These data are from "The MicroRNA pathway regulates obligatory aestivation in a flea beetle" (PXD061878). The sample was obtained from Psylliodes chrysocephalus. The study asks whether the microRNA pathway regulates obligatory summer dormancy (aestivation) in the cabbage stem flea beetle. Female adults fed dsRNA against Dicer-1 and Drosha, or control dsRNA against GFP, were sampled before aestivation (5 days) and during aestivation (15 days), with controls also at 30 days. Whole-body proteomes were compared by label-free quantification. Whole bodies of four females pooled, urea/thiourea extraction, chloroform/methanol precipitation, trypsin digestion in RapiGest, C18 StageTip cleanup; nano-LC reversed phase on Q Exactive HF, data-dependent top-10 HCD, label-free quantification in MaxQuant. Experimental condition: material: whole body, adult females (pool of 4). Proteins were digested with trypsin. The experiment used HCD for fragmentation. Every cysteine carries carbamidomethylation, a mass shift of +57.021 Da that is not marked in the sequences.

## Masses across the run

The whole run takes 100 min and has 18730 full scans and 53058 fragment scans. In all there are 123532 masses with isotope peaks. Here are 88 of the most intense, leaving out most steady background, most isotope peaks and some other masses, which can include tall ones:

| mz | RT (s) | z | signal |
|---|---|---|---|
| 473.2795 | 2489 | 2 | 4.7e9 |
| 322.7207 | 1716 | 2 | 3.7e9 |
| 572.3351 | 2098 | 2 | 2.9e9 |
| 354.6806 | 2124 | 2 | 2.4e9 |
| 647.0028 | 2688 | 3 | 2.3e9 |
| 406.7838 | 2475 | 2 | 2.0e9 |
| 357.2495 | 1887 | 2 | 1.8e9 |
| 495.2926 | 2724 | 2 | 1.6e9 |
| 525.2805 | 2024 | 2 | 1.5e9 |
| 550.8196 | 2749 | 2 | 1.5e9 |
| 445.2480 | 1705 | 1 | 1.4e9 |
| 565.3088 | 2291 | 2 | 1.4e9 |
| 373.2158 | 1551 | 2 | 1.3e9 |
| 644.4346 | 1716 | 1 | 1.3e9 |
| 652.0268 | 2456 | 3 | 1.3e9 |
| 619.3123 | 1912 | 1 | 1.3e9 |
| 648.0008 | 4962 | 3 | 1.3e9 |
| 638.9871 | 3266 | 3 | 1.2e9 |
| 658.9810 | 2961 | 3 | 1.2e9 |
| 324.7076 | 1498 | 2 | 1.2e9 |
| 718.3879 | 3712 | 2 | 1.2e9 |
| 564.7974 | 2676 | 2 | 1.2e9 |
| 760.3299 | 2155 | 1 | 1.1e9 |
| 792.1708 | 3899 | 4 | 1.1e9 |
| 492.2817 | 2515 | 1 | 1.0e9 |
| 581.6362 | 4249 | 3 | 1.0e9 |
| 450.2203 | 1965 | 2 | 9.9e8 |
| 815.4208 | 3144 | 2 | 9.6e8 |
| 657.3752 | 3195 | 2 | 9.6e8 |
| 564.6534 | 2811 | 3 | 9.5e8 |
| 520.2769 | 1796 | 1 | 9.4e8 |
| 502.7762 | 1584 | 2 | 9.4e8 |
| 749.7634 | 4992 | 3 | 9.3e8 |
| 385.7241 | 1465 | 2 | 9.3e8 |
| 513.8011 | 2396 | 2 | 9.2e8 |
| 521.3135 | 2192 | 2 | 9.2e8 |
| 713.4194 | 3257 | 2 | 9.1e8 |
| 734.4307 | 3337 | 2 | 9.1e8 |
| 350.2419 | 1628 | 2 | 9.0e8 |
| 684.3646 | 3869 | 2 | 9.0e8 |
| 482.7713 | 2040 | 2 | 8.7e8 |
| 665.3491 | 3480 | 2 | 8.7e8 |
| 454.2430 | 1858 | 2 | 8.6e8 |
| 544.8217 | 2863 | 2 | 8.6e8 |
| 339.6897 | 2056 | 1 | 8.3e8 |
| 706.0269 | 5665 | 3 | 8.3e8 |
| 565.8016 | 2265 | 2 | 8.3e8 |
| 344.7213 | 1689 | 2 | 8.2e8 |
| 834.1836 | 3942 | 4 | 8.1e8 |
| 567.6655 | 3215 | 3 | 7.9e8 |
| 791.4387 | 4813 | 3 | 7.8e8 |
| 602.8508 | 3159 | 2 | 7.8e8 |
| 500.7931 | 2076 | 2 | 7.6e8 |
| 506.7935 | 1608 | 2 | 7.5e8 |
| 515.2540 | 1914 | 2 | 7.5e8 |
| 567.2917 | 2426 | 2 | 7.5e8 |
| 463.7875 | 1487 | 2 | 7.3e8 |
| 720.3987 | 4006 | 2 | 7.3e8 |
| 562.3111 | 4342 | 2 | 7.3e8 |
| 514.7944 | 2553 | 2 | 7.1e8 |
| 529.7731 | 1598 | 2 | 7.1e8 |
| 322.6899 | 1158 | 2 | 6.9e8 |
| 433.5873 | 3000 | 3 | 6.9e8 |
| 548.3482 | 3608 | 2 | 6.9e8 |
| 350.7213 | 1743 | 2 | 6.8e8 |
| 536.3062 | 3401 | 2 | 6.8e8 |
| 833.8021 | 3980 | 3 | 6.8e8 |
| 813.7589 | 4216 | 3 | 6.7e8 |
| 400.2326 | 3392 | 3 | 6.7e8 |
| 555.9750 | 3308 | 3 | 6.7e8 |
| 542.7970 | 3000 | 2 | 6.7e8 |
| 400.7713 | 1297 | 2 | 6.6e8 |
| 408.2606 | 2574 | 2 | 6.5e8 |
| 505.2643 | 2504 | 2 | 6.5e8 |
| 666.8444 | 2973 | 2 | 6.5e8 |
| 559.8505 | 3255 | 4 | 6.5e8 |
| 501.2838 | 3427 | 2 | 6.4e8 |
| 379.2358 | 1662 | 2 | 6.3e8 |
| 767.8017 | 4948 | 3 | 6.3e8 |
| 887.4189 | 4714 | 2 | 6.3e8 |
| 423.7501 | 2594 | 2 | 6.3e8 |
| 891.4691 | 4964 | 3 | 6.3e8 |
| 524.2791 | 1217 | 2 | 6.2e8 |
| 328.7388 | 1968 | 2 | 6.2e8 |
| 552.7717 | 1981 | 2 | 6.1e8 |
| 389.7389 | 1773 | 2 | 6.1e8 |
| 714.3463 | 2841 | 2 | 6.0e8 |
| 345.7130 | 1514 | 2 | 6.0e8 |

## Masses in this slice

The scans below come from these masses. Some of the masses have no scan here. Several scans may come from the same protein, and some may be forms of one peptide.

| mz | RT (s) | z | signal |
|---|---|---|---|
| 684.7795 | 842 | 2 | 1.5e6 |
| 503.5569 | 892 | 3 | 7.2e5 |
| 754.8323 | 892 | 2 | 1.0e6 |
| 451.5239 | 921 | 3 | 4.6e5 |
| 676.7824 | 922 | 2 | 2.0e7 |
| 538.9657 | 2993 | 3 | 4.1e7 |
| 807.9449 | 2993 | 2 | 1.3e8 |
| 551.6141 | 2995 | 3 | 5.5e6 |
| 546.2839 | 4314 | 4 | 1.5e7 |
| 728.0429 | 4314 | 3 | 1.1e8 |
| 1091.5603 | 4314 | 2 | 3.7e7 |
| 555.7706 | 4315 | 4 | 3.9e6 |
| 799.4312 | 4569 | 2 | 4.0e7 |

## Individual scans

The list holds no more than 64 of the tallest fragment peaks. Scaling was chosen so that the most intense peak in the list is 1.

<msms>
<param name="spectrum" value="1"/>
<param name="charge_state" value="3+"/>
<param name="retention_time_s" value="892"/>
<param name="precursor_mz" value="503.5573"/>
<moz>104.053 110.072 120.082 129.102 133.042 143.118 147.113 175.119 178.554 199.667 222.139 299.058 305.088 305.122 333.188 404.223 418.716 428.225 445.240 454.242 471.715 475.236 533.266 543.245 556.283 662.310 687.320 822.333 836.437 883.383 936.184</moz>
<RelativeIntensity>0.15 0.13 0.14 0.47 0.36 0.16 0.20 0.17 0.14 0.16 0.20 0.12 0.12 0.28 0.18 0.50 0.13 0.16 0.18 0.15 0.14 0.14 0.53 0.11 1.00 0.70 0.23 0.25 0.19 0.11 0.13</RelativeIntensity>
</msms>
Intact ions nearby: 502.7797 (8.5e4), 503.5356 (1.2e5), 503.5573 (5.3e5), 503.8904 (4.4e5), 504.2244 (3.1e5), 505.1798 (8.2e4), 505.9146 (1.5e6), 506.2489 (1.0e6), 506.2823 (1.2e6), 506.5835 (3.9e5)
Sequence: RAAEQMCEEAGTR
Reliability: 99%
Source protein: Paramyosin (PSYICH_LOCUS13448, A0A9P0GES1)
Annotation:
ion	m/z
b(5)	556.283
y(6)	662.310
y(5)	533.266
y(4)	404.223
immonium C(cam)	133.042
y(7)	822.333
b(6)	687.320
y(3)	333.188
y(1)	175.119
b(4)	428.225
immonium M	104.053

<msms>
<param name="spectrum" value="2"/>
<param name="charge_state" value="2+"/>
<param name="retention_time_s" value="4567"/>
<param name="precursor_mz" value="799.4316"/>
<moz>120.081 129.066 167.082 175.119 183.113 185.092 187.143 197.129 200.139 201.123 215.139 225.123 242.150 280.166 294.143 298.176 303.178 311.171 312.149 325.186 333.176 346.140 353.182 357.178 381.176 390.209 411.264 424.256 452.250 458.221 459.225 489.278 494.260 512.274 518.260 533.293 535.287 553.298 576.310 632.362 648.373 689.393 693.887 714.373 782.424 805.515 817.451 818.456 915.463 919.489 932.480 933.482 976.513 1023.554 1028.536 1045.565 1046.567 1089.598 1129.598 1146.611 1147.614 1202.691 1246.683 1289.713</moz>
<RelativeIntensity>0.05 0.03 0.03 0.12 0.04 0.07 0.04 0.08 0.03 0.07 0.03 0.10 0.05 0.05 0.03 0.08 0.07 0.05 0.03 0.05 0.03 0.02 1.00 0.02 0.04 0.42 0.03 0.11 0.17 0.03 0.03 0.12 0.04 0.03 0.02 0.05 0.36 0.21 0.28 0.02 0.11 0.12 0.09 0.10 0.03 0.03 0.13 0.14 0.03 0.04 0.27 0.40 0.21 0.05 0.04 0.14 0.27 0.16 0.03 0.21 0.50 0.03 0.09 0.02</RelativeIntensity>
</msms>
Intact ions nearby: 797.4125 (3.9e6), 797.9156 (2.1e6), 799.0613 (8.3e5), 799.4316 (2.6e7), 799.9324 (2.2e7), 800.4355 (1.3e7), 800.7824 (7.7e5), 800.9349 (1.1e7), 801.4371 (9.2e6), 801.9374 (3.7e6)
Sequence: (pyro)-QLQVTLDQLSVSQR
Reliability: 99%
Source protein: Paramyosin (PSYICH_LOCUS13448, A0A9P0GES1)
Annotation:
ion	m/z
b(3)	353.182
y(3)	390.209
b(5)-H2O	535.287
y(5)	576.310
y(8)	932.480
y(10)	1146.611
b(5)	553.298
b(4)	452.250
y(9)	1045.565
y(7)	817.451
y(1)	175.119
y(6)	689.393
y(4)	489.278
b(6)-H2O	648.373
a(4)	424.256
b(2)	225.123
a(2)	197.129
internal VT	201.123
y(2)	303.178
a(3)	325.186
internal LQ	242.150
y(9)-NH3	1028.536
internal VT-H2O	183.113
internal TL-CO	187.143
internal TL	215.139
internal TLDQ	458.221
internal LDQ	357.178

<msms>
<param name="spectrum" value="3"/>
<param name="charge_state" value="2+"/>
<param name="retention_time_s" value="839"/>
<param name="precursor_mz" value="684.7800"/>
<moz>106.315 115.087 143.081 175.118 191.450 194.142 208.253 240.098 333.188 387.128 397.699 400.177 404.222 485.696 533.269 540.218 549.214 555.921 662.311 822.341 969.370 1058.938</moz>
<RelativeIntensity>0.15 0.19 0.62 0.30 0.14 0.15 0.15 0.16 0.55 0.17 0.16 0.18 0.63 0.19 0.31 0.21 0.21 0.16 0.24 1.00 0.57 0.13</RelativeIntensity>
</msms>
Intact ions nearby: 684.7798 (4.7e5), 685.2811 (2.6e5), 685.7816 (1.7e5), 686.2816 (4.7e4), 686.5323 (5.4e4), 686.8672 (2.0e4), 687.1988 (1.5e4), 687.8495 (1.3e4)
Compared with scan 1, this peptide measures about 140.10 Da lighter. Recurring here: scan 1's y(1), y(3), y(4), y(5), y(6) and y(7).
Sequence: AAEQM(ox)CEEAGTR
Reliability: 99%
Source protein: Paramyosin (PSYICH_LOCUS13448, A0A9P0GES1)
Annotation:
ion	m/z
y(7)	822.341
y(4)	404.222
b(2)	143.081
y(8)	969.370
y(3)	333.188
y(5)	533.269
y(1)	175.118
y(6)	662.311
y(9)++	549.214
y(9)-H2O++	540.218
a(2)	115.087
b(4)	400.177

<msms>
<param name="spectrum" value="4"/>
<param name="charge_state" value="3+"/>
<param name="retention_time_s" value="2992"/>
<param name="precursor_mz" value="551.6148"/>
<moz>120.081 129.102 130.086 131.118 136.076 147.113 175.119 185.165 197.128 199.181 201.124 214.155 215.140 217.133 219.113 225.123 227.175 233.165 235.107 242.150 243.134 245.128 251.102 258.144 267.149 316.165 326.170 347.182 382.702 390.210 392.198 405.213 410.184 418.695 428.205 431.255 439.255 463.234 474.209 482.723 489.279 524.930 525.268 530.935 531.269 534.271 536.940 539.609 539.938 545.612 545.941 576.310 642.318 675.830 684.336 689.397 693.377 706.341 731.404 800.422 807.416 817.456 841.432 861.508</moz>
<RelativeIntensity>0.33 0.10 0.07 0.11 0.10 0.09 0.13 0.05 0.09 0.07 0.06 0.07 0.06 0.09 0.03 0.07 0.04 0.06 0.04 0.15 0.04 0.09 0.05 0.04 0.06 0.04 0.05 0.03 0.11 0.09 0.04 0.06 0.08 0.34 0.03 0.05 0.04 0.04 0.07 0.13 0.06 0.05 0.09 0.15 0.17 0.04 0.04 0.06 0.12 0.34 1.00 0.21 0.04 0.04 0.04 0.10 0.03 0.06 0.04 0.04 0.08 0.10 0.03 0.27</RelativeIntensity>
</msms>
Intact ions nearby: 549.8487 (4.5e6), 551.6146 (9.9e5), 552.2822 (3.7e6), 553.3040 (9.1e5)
Against scan 2, the neutral mass is about 54.97 Da heavier. The peaks in common include scan 2's y(1), y(3), y(4), y(5), y(6) and y(7).
Sequence: QLQVTLDQLSVSQR + a calcium ion in place of two protons (+37.947 Da) (site open)
Reliability: 90%
Source protein: Paramyosin (PSYICH_LOCUS13448, A0A9P0GES1)
Annotation:
ion	m/z
precursor-NH3+++	545.941
precursor-H2O+++	545.612
y(5)	576.310
b(2)	242.150
y(1)	175.119
y(6)	689.397
y(7)	817.456
y(3)	390.210
b(2)-NH3	225.123
a(2)	214.155
y(4)	489.279
y(12)++	706.341
y(7)-NH3	800.422
y(11)++	642.318

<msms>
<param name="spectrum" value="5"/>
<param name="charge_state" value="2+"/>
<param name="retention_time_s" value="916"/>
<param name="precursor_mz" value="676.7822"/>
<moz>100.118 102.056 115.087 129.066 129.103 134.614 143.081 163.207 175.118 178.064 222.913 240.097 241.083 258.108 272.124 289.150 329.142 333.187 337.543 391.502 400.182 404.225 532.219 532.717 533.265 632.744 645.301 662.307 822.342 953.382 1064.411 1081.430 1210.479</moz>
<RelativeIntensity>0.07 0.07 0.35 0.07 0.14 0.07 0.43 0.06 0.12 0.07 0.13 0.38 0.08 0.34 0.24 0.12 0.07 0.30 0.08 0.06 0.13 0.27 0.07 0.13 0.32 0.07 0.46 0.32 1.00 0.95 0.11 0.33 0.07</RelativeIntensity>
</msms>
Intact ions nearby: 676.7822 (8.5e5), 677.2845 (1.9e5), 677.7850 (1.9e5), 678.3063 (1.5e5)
Against scan 3, this peptide measures about 16.00 Da lighter. Shared peaks include that scan's b(2), b(4), y(1), y(3), y(4), y(5), y(6) and y(7). Moved by the same mass: that scan's y(8) to 953.382.
Sequence: AAEQMCEEAGTR
Reliability: 99%
Source protein: Paramyosin (PSYICH_LOCUS13448, A0A9P0GES1)
Annotation:
ion	m/z
y(7)	822.342
y(8)	953.382
b(2)	143.081
internal EQ-H2O	240.097
a(2)	115.087
internal EQ	258.108
y(9)	1081.430
y(6)	662.307
y(5)	533.265
y(3)	333.187
y(4)	404.225
b(3)	272.124
b(4)	400.182
y(9)-NH3++	532.717
y(1)	175.118
y(9)-NH3	1064.411
y(11)-NH3++	632.744
immonium E	102.056
y(9)-H2O++	532.219
y(10)	1210.479
internal AG	129.066

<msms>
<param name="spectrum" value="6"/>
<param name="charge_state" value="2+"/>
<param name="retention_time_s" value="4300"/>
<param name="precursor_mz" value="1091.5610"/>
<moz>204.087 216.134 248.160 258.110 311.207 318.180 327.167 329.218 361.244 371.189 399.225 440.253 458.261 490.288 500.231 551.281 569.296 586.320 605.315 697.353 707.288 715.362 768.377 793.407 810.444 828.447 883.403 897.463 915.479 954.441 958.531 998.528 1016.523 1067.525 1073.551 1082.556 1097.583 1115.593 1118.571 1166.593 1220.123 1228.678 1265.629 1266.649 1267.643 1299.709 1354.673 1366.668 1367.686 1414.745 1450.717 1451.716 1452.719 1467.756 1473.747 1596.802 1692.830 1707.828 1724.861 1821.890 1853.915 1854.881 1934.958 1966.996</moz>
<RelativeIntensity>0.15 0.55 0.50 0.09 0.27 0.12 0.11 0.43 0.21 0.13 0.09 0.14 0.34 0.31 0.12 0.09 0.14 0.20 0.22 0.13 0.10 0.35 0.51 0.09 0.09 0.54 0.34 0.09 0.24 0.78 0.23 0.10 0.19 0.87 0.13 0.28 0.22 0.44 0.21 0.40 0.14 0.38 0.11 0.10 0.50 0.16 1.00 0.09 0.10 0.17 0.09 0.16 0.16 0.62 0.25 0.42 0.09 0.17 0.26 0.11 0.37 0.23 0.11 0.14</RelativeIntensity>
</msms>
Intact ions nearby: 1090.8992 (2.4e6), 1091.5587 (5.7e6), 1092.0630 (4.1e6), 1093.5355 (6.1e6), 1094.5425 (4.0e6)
Sequence: SKIEQELSTVIADYDEITK
Reliability: 99%
Source protein: Paramyosin (PSYICH_LOCUS13448, A0A9P0GES1)
Annotation:
ion	m/z
y(12)	1354.673
y(9)	1067.525
y(8)	954.441
y(13)	1467.756
b(2)	216.134
b(7)	828.447
y(6)	768.377
y(11)	1267.643
y(2)	248.160
b(10)	1115.593
b(3)	329.218
y(14)	1596.802
y(10)	1166.593
b(11)	1228.678
y(16)	1853.915
b(6)	715.362
b(4)	458.261
y(7)	883.403
y(4)	490.288
precursor-H2O++	1082.556
b(3)-H2O	311.207
y(15)	1724.861
b(8)	915.479
b(10)-H2O	1097.583
y(5)	605.315
y(3)	361.244
b(5)	586.320
b(9)	1016.523
b(13)	1414.745
y(15)-NH3	1707.828
b(12)	1299.709
b(4)-H2O	440.253
y(17)	1966.996
b(5)-NH3	569.296
b(6)-H2O	697.353
internal IEQE	500.231
b(16)	1821.890
b(17)	1934.958
b(15)	1692.830
internal VIAD	399.225
internal EQ	258.110
b(8)-H2O	897.463

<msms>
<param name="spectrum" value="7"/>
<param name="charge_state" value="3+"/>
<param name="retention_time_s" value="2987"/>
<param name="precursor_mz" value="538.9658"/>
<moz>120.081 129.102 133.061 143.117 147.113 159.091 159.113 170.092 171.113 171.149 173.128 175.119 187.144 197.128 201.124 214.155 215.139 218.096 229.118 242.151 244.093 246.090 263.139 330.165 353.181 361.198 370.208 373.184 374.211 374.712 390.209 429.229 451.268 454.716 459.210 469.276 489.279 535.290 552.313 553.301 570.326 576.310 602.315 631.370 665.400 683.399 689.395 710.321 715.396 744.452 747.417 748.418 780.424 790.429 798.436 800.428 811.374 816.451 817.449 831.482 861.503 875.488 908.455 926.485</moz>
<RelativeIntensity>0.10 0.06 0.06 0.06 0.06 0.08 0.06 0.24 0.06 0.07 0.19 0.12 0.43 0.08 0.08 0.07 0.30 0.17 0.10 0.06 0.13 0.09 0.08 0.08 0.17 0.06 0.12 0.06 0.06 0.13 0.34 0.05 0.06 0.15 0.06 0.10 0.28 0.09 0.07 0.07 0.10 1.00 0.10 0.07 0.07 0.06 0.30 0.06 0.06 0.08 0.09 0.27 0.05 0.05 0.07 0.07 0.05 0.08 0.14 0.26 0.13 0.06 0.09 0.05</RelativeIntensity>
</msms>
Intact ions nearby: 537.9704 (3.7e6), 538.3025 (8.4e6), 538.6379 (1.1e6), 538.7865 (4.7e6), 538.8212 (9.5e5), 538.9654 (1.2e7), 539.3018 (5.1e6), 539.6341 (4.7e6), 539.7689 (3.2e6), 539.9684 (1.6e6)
Relative to scan 2, the neutral mass is about 17.03 Da heavier. Recurring here: that scan's y(1), y(3), y(4), y(5), y(6) and y(7). Moved by the same mass: that scan's b(2) to 242.151, b(3) to 370.208, b(4) to 469.276, b(5) to 570.326.
Sequence: QLQVTLDQLSVSQR
Reliability: 99%
Source protein: Paramyosin (PSYICH_LOCUS13448, A0A9P0GES1)
Annotation:
ion	m/z
y(5)	576.310
internal TL-CO	187.144
y(3)	390.209
internal TL	215.139
y(6)	689.395
y(4)	489.279
internal VT-CO	173.128
b(3)-NH3	353.181
y(7)	817.449
internal DQ	244.093
y(1)	175.119
b(3)	370.208
b(5)	570.326
internal LD	229.118
b(4)	469.276
internal VT	201.124
internal TL-H2O	197.128
internal TLD	330.165
b(5)-NH3	553.301
b(5)-H2O	552.313
y(7)-NH3	800.428
b(6)-H2O	665.400
b(7)	798.436
a(2)	214.155
b(4)-H2O	451.268
b(2)	242.151
y(3)-NH3	373.184
b(7)-H2O	780.424
b(8)	926.485

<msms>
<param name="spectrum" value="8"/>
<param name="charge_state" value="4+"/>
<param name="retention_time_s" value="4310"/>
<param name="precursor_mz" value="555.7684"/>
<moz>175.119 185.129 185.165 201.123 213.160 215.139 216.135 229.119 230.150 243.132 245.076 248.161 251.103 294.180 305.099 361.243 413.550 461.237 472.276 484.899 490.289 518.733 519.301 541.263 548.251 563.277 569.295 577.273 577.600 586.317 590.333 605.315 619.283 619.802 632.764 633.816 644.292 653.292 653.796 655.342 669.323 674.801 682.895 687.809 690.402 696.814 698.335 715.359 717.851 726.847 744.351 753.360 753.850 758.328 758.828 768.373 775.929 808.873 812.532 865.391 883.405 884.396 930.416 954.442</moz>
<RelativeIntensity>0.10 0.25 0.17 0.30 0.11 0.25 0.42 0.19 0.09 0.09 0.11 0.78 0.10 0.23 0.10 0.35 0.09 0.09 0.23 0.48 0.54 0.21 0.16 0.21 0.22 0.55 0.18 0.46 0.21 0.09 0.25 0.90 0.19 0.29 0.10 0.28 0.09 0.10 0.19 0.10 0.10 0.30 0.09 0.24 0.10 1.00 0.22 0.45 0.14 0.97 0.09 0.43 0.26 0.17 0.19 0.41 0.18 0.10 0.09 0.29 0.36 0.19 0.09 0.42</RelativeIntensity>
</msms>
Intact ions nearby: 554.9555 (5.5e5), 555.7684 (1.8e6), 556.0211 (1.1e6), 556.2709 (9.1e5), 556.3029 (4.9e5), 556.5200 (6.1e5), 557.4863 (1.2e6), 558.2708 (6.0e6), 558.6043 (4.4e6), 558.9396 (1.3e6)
Sequence: unidentified

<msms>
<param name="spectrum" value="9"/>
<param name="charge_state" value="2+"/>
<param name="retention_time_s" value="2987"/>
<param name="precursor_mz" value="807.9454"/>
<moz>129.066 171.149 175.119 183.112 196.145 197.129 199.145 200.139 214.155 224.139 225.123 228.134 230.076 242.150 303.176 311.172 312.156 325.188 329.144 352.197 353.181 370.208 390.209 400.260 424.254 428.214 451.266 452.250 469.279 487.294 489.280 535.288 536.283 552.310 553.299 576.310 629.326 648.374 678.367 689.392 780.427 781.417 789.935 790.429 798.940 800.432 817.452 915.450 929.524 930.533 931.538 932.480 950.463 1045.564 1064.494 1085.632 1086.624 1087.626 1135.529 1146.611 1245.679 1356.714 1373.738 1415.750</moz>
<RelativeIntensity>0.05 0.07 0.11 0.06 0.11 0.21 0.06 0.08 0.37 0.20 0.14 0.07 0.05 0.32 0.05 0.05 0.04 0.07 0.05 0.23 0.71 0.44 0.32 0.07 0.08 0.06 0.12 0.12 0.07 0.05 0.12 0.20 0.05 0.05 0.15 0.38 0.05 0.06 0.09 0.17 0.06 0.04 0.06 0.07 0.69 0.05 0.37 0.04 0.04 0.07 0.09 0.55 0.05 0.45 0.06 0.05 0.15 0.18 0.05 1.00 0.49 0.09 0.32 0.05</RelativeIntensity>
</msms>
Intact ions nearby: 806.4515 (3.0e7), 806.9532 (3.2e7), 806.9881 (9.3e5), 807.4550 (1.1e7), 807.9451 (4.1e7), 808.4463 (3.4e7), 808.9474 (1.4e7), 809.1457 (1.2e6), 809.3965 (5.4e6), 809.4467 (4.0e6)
The same neutral mass as scan 7, in a different charge state and at about the same time. The peaks in common include scan 7's b(3), b(4), y(1), y(3), y(4), y(5), y(6) and y(7).
Sequence: QLQVTLDQLSVSQR
Reliability: 99%
Source protein: Paramyosin (PSYICH_LOCUS13448, A0A9P0GES1)
Annotation:
ion	m/z
y(10)	1146.611
b(3)-NH3	353.181
precursor-H2O++	798.940
y(8)	932.480
y(11)	1245.679
y(9)	1045.564
b(3)	370.208
y(5)	576.310
y(7)	817.452
a(2)	214.155
b(2)	242.150
y(3)	390.209
y(12)	1373.738
b(3)-H2O	352.197
b(2)-H2O	224.139
y(6)	689.392
b(5)-NH3	553.299
b(2)-NH3	225.123
y(4)	489.280
b(4)-NH3	452.250
b(4)-H2O	451.266
y(1)	175.119
y(12)-H2O++	678.367
y(12)-NH3	1356.714
internal QV-CO	200.139
b(4)	469.279
internal QV	228.134
b(7)-H2O	780.427
y(7)-NH3	800.432
y(2)	303.176
b(5)-H2O	552.310
y(8)-NH3	915.450

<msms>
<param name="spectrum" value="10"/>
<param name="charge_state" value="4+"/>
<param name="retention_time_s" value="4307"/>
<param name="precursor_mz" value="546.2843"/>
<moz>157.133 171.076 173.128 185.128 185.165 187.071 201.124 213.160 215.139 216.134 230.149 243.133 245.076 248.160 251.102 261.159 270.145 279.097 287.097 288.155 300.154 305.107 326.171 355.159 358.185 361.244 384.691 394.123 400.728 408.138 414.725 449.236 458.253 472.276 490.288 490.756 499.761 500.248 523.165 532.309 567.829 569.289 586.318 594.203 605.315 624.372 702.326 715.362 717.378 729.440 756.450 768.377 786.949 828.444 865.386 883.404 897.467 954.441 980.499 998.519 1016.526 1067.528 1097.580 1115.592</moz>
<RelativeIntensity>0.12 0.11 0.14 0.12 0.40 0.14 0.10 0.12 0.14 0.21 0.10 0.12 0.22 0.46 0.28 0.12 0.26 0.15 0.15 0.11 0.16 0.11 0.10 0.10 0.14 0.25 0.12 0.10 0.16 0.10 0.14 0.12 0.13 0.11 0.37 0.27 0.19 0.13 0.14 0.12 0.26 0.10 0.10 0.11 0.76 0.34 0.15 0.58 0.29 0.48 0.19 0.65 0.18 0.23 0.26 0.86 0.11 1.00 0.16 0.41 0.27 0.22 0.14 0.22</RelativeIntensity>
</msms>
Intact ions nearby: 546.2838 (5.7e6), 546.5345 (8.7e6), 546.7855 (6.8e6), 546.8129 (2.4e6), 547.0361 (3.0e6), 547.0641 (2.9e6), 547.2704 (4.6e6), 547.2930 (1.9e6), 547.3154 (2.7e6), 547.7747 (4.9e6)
The same neutral mass as scan 6, in a different charge state and at about the same time. The peaks in common include scan 6's y(2), y(3), y(4), y(5), y(6), y(7), y(8) and y(9).
Sequence: SKIEQELSTVIADYDEITK
Reliability: 99%
Source protein: Paramyosin (PSYICH_LOCUS13448, A0A9P0GES1)
Annotation:
ion	m/z
y(8)	954.441
y(7)	883.404
y(5)	605.315
y(6)	768.377
b(6)	715.362
y(2)	248.160
b(9)-H2O	998.519
internal VI-CO	185.165
y(4)	490.288
internal DY-CO	251.102
b(9)	1016.526
internal STV-H2O	270.145
y(7)-H2O	865.386
y(3)	361.244
b(7)	828.444
y(9)	1067.528
b(10)	1115.592
internal DE	245.076
b(2)	216.134
b(9)-H2O++	499.761
internal IAD	300.154
internal DY	279.097
b(6)++	358.185
internal AD	187.071
internal DYDE	523.165
internal LS-CO	173.128
b(7)++	414.725
b(10)-H2O	1097.580
internal IT	215.139
b(9)-NH3++	500.248
internal IA-CO	157.133
internal IE	243.133
internal IA	185.128
internal VI	213.160
b(8)-H2O++	449.236
y(6)++	384.691
b(8)-H2O	897.467
y(4)-H2O	472.276
internal STV	288.155
b(5)-NH3	569.289
internal LS	201.124
internal YDE	408.138
b(5)	586.318
internal DYD	394.123
y(2)-H2O	230.149

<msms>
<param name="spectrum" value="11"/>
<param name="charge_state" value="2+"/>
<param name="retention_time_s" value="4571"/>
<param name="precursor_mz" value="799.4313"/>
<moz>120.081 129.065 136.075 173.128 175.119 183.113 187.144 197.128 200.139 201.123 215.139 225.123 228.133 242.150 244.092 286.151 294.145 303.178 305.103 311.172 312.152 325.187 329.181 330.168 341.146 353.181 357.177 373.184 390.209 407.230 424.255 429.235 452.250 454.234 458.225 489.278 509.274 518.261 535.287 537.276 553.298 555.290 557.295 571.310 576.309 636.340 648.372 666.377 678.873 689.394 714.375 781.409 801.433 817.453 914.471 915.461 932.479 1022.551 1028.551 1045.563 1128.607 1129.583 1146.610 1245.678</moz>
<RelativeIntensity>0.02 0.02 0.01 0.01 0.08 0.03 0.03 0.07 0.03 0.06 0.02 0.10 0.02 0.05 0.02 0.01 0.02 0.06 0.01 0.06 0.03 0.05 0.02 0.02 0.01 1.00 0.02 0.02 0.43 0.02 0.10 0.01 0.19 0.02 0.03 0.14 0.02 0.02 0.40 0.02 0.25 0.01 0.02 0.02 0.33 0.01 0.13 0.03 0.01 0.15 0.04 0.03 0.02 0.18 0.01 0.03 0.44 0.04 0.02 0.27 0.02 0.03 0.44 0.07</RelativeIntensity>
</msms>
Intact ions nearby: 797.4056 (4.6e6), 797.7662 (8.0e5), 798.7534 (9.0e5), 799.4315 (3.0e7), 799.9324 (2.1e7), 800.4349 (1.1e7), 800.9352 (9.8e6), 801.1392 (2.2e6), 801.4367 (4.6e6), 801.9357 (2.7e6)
The same precursor as scan 2 and at about the same time. The peaks in common include scan 2's y(3), y(4), y(5), y(6), y(7), y(8), y(9) and y(10).
Sequence: (pyro)-QLQVTLDQLSVSQR
Reliability: 99%
Source protein: Paramyosin (PSYICH_LOCUS13448, A0A9P0GES1)
Annotation:
ion	m/z
b(3)	353.181
y(8)	932.479
y(10)	1146.610
y(3)	390.209
b(5)-H2O	535.287
y(5)	576.309
y(9)	1045.563
b(5)	553.298
b(4)	452.250
y(7)	817.453
y(6)	689.394
y(4)	489.278
b(6)-H2O	648.372
a(4)	424.255
b(2)	225.123
y(1)	175.119
y(11)	1245.678
a(2)	197.128
y(2)	303.178
internal VT	201.123
internal QVT-H2O	311.172
a(3)	325.187
internal LQ	242.150
b(9)	1022.551
internal TLD-H2O	312.152
internal TL-CO	187.144
internal VT-H2O	183.113
internal QV-CO	200.139
b(6)	666.377
y(8)-NH3	915.461
b(7)	781.409
y(8)-NH3++	458.225
y(10)-NH3	1129.583
internal TL	215.139
y(10)-H2O	1128.607
y(3)-NH3	373.184
internal LDQ	357.177
internal QVT	329.181
internal QV	228.133
internal DQ	244.092
internal TLD	330.168
y(2)-NH3	286.151
internal VTLD	429.235
y(8)-H2O	914.471
internal VT-CO	173.128

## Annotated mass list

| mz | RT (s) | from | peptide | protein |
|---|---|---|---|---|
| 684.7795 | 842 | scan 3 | AAEQM(ox)CEEAGTR | Paramyosin (A0A9P0GES1) |
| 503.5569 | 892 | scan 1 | RAAEQMCEEAGTR | Paramyosin (A0A9P0GES1) |
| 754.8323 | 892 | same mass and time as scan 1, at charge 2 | RAAEQMCEEAGTR | Paramyosin (A0A9P0GES1) |
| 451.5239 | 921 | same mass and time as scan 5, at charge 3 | AAEQMCEEAGTR | Paramyosin (A0A9P0GES1) |
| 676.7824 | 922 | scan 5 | AAEQMCEEAGTR | Paramyosin (A0A9P0GES1) |
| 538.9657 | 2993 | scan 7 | QLQVTLDQLSVSQR | Paramyosin (A0A9P0GES1) |
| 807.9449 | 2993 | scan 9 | QLQVTLDQLSVSQR | Paramyosin (A0A9P0GES1) |
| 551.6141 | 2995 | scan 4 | QLQVTLDQLSVSQR with a calcium ion in place of two protons (+37.947 Da); the site is not settled | Paramyosin (A0A9P0GES1) |
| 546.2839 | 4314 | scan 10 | SKIEQELSTVIADYDEITK | Paramyosin (A0A9P0GES1) |
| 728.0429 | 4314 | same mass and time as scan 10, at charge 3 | SKIEQELSTVIADYDEITK | Paramyosin (A0A9P0GES1) |
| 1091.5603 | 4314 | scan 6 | SKIEQELSTVIADYDEITK | Paramyosin (A0A9P0GES1) |
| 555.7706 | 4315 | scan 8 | unassigned | - |
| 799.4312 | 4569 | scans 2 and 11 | (pyro)-QLQVTLDQLSVSQR | Paramyosin (A0A9P0GES1) |

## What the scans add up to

- Scans 1, 2, 3, 4, 5, 6, 7, 9, 10 and 11: 4 peptides of Paramyosin (PSYICH_LOCUS13448, A0A9P0GES1). These scans cover residues 592-605, 629-641 and 657-675 of its 878 residues.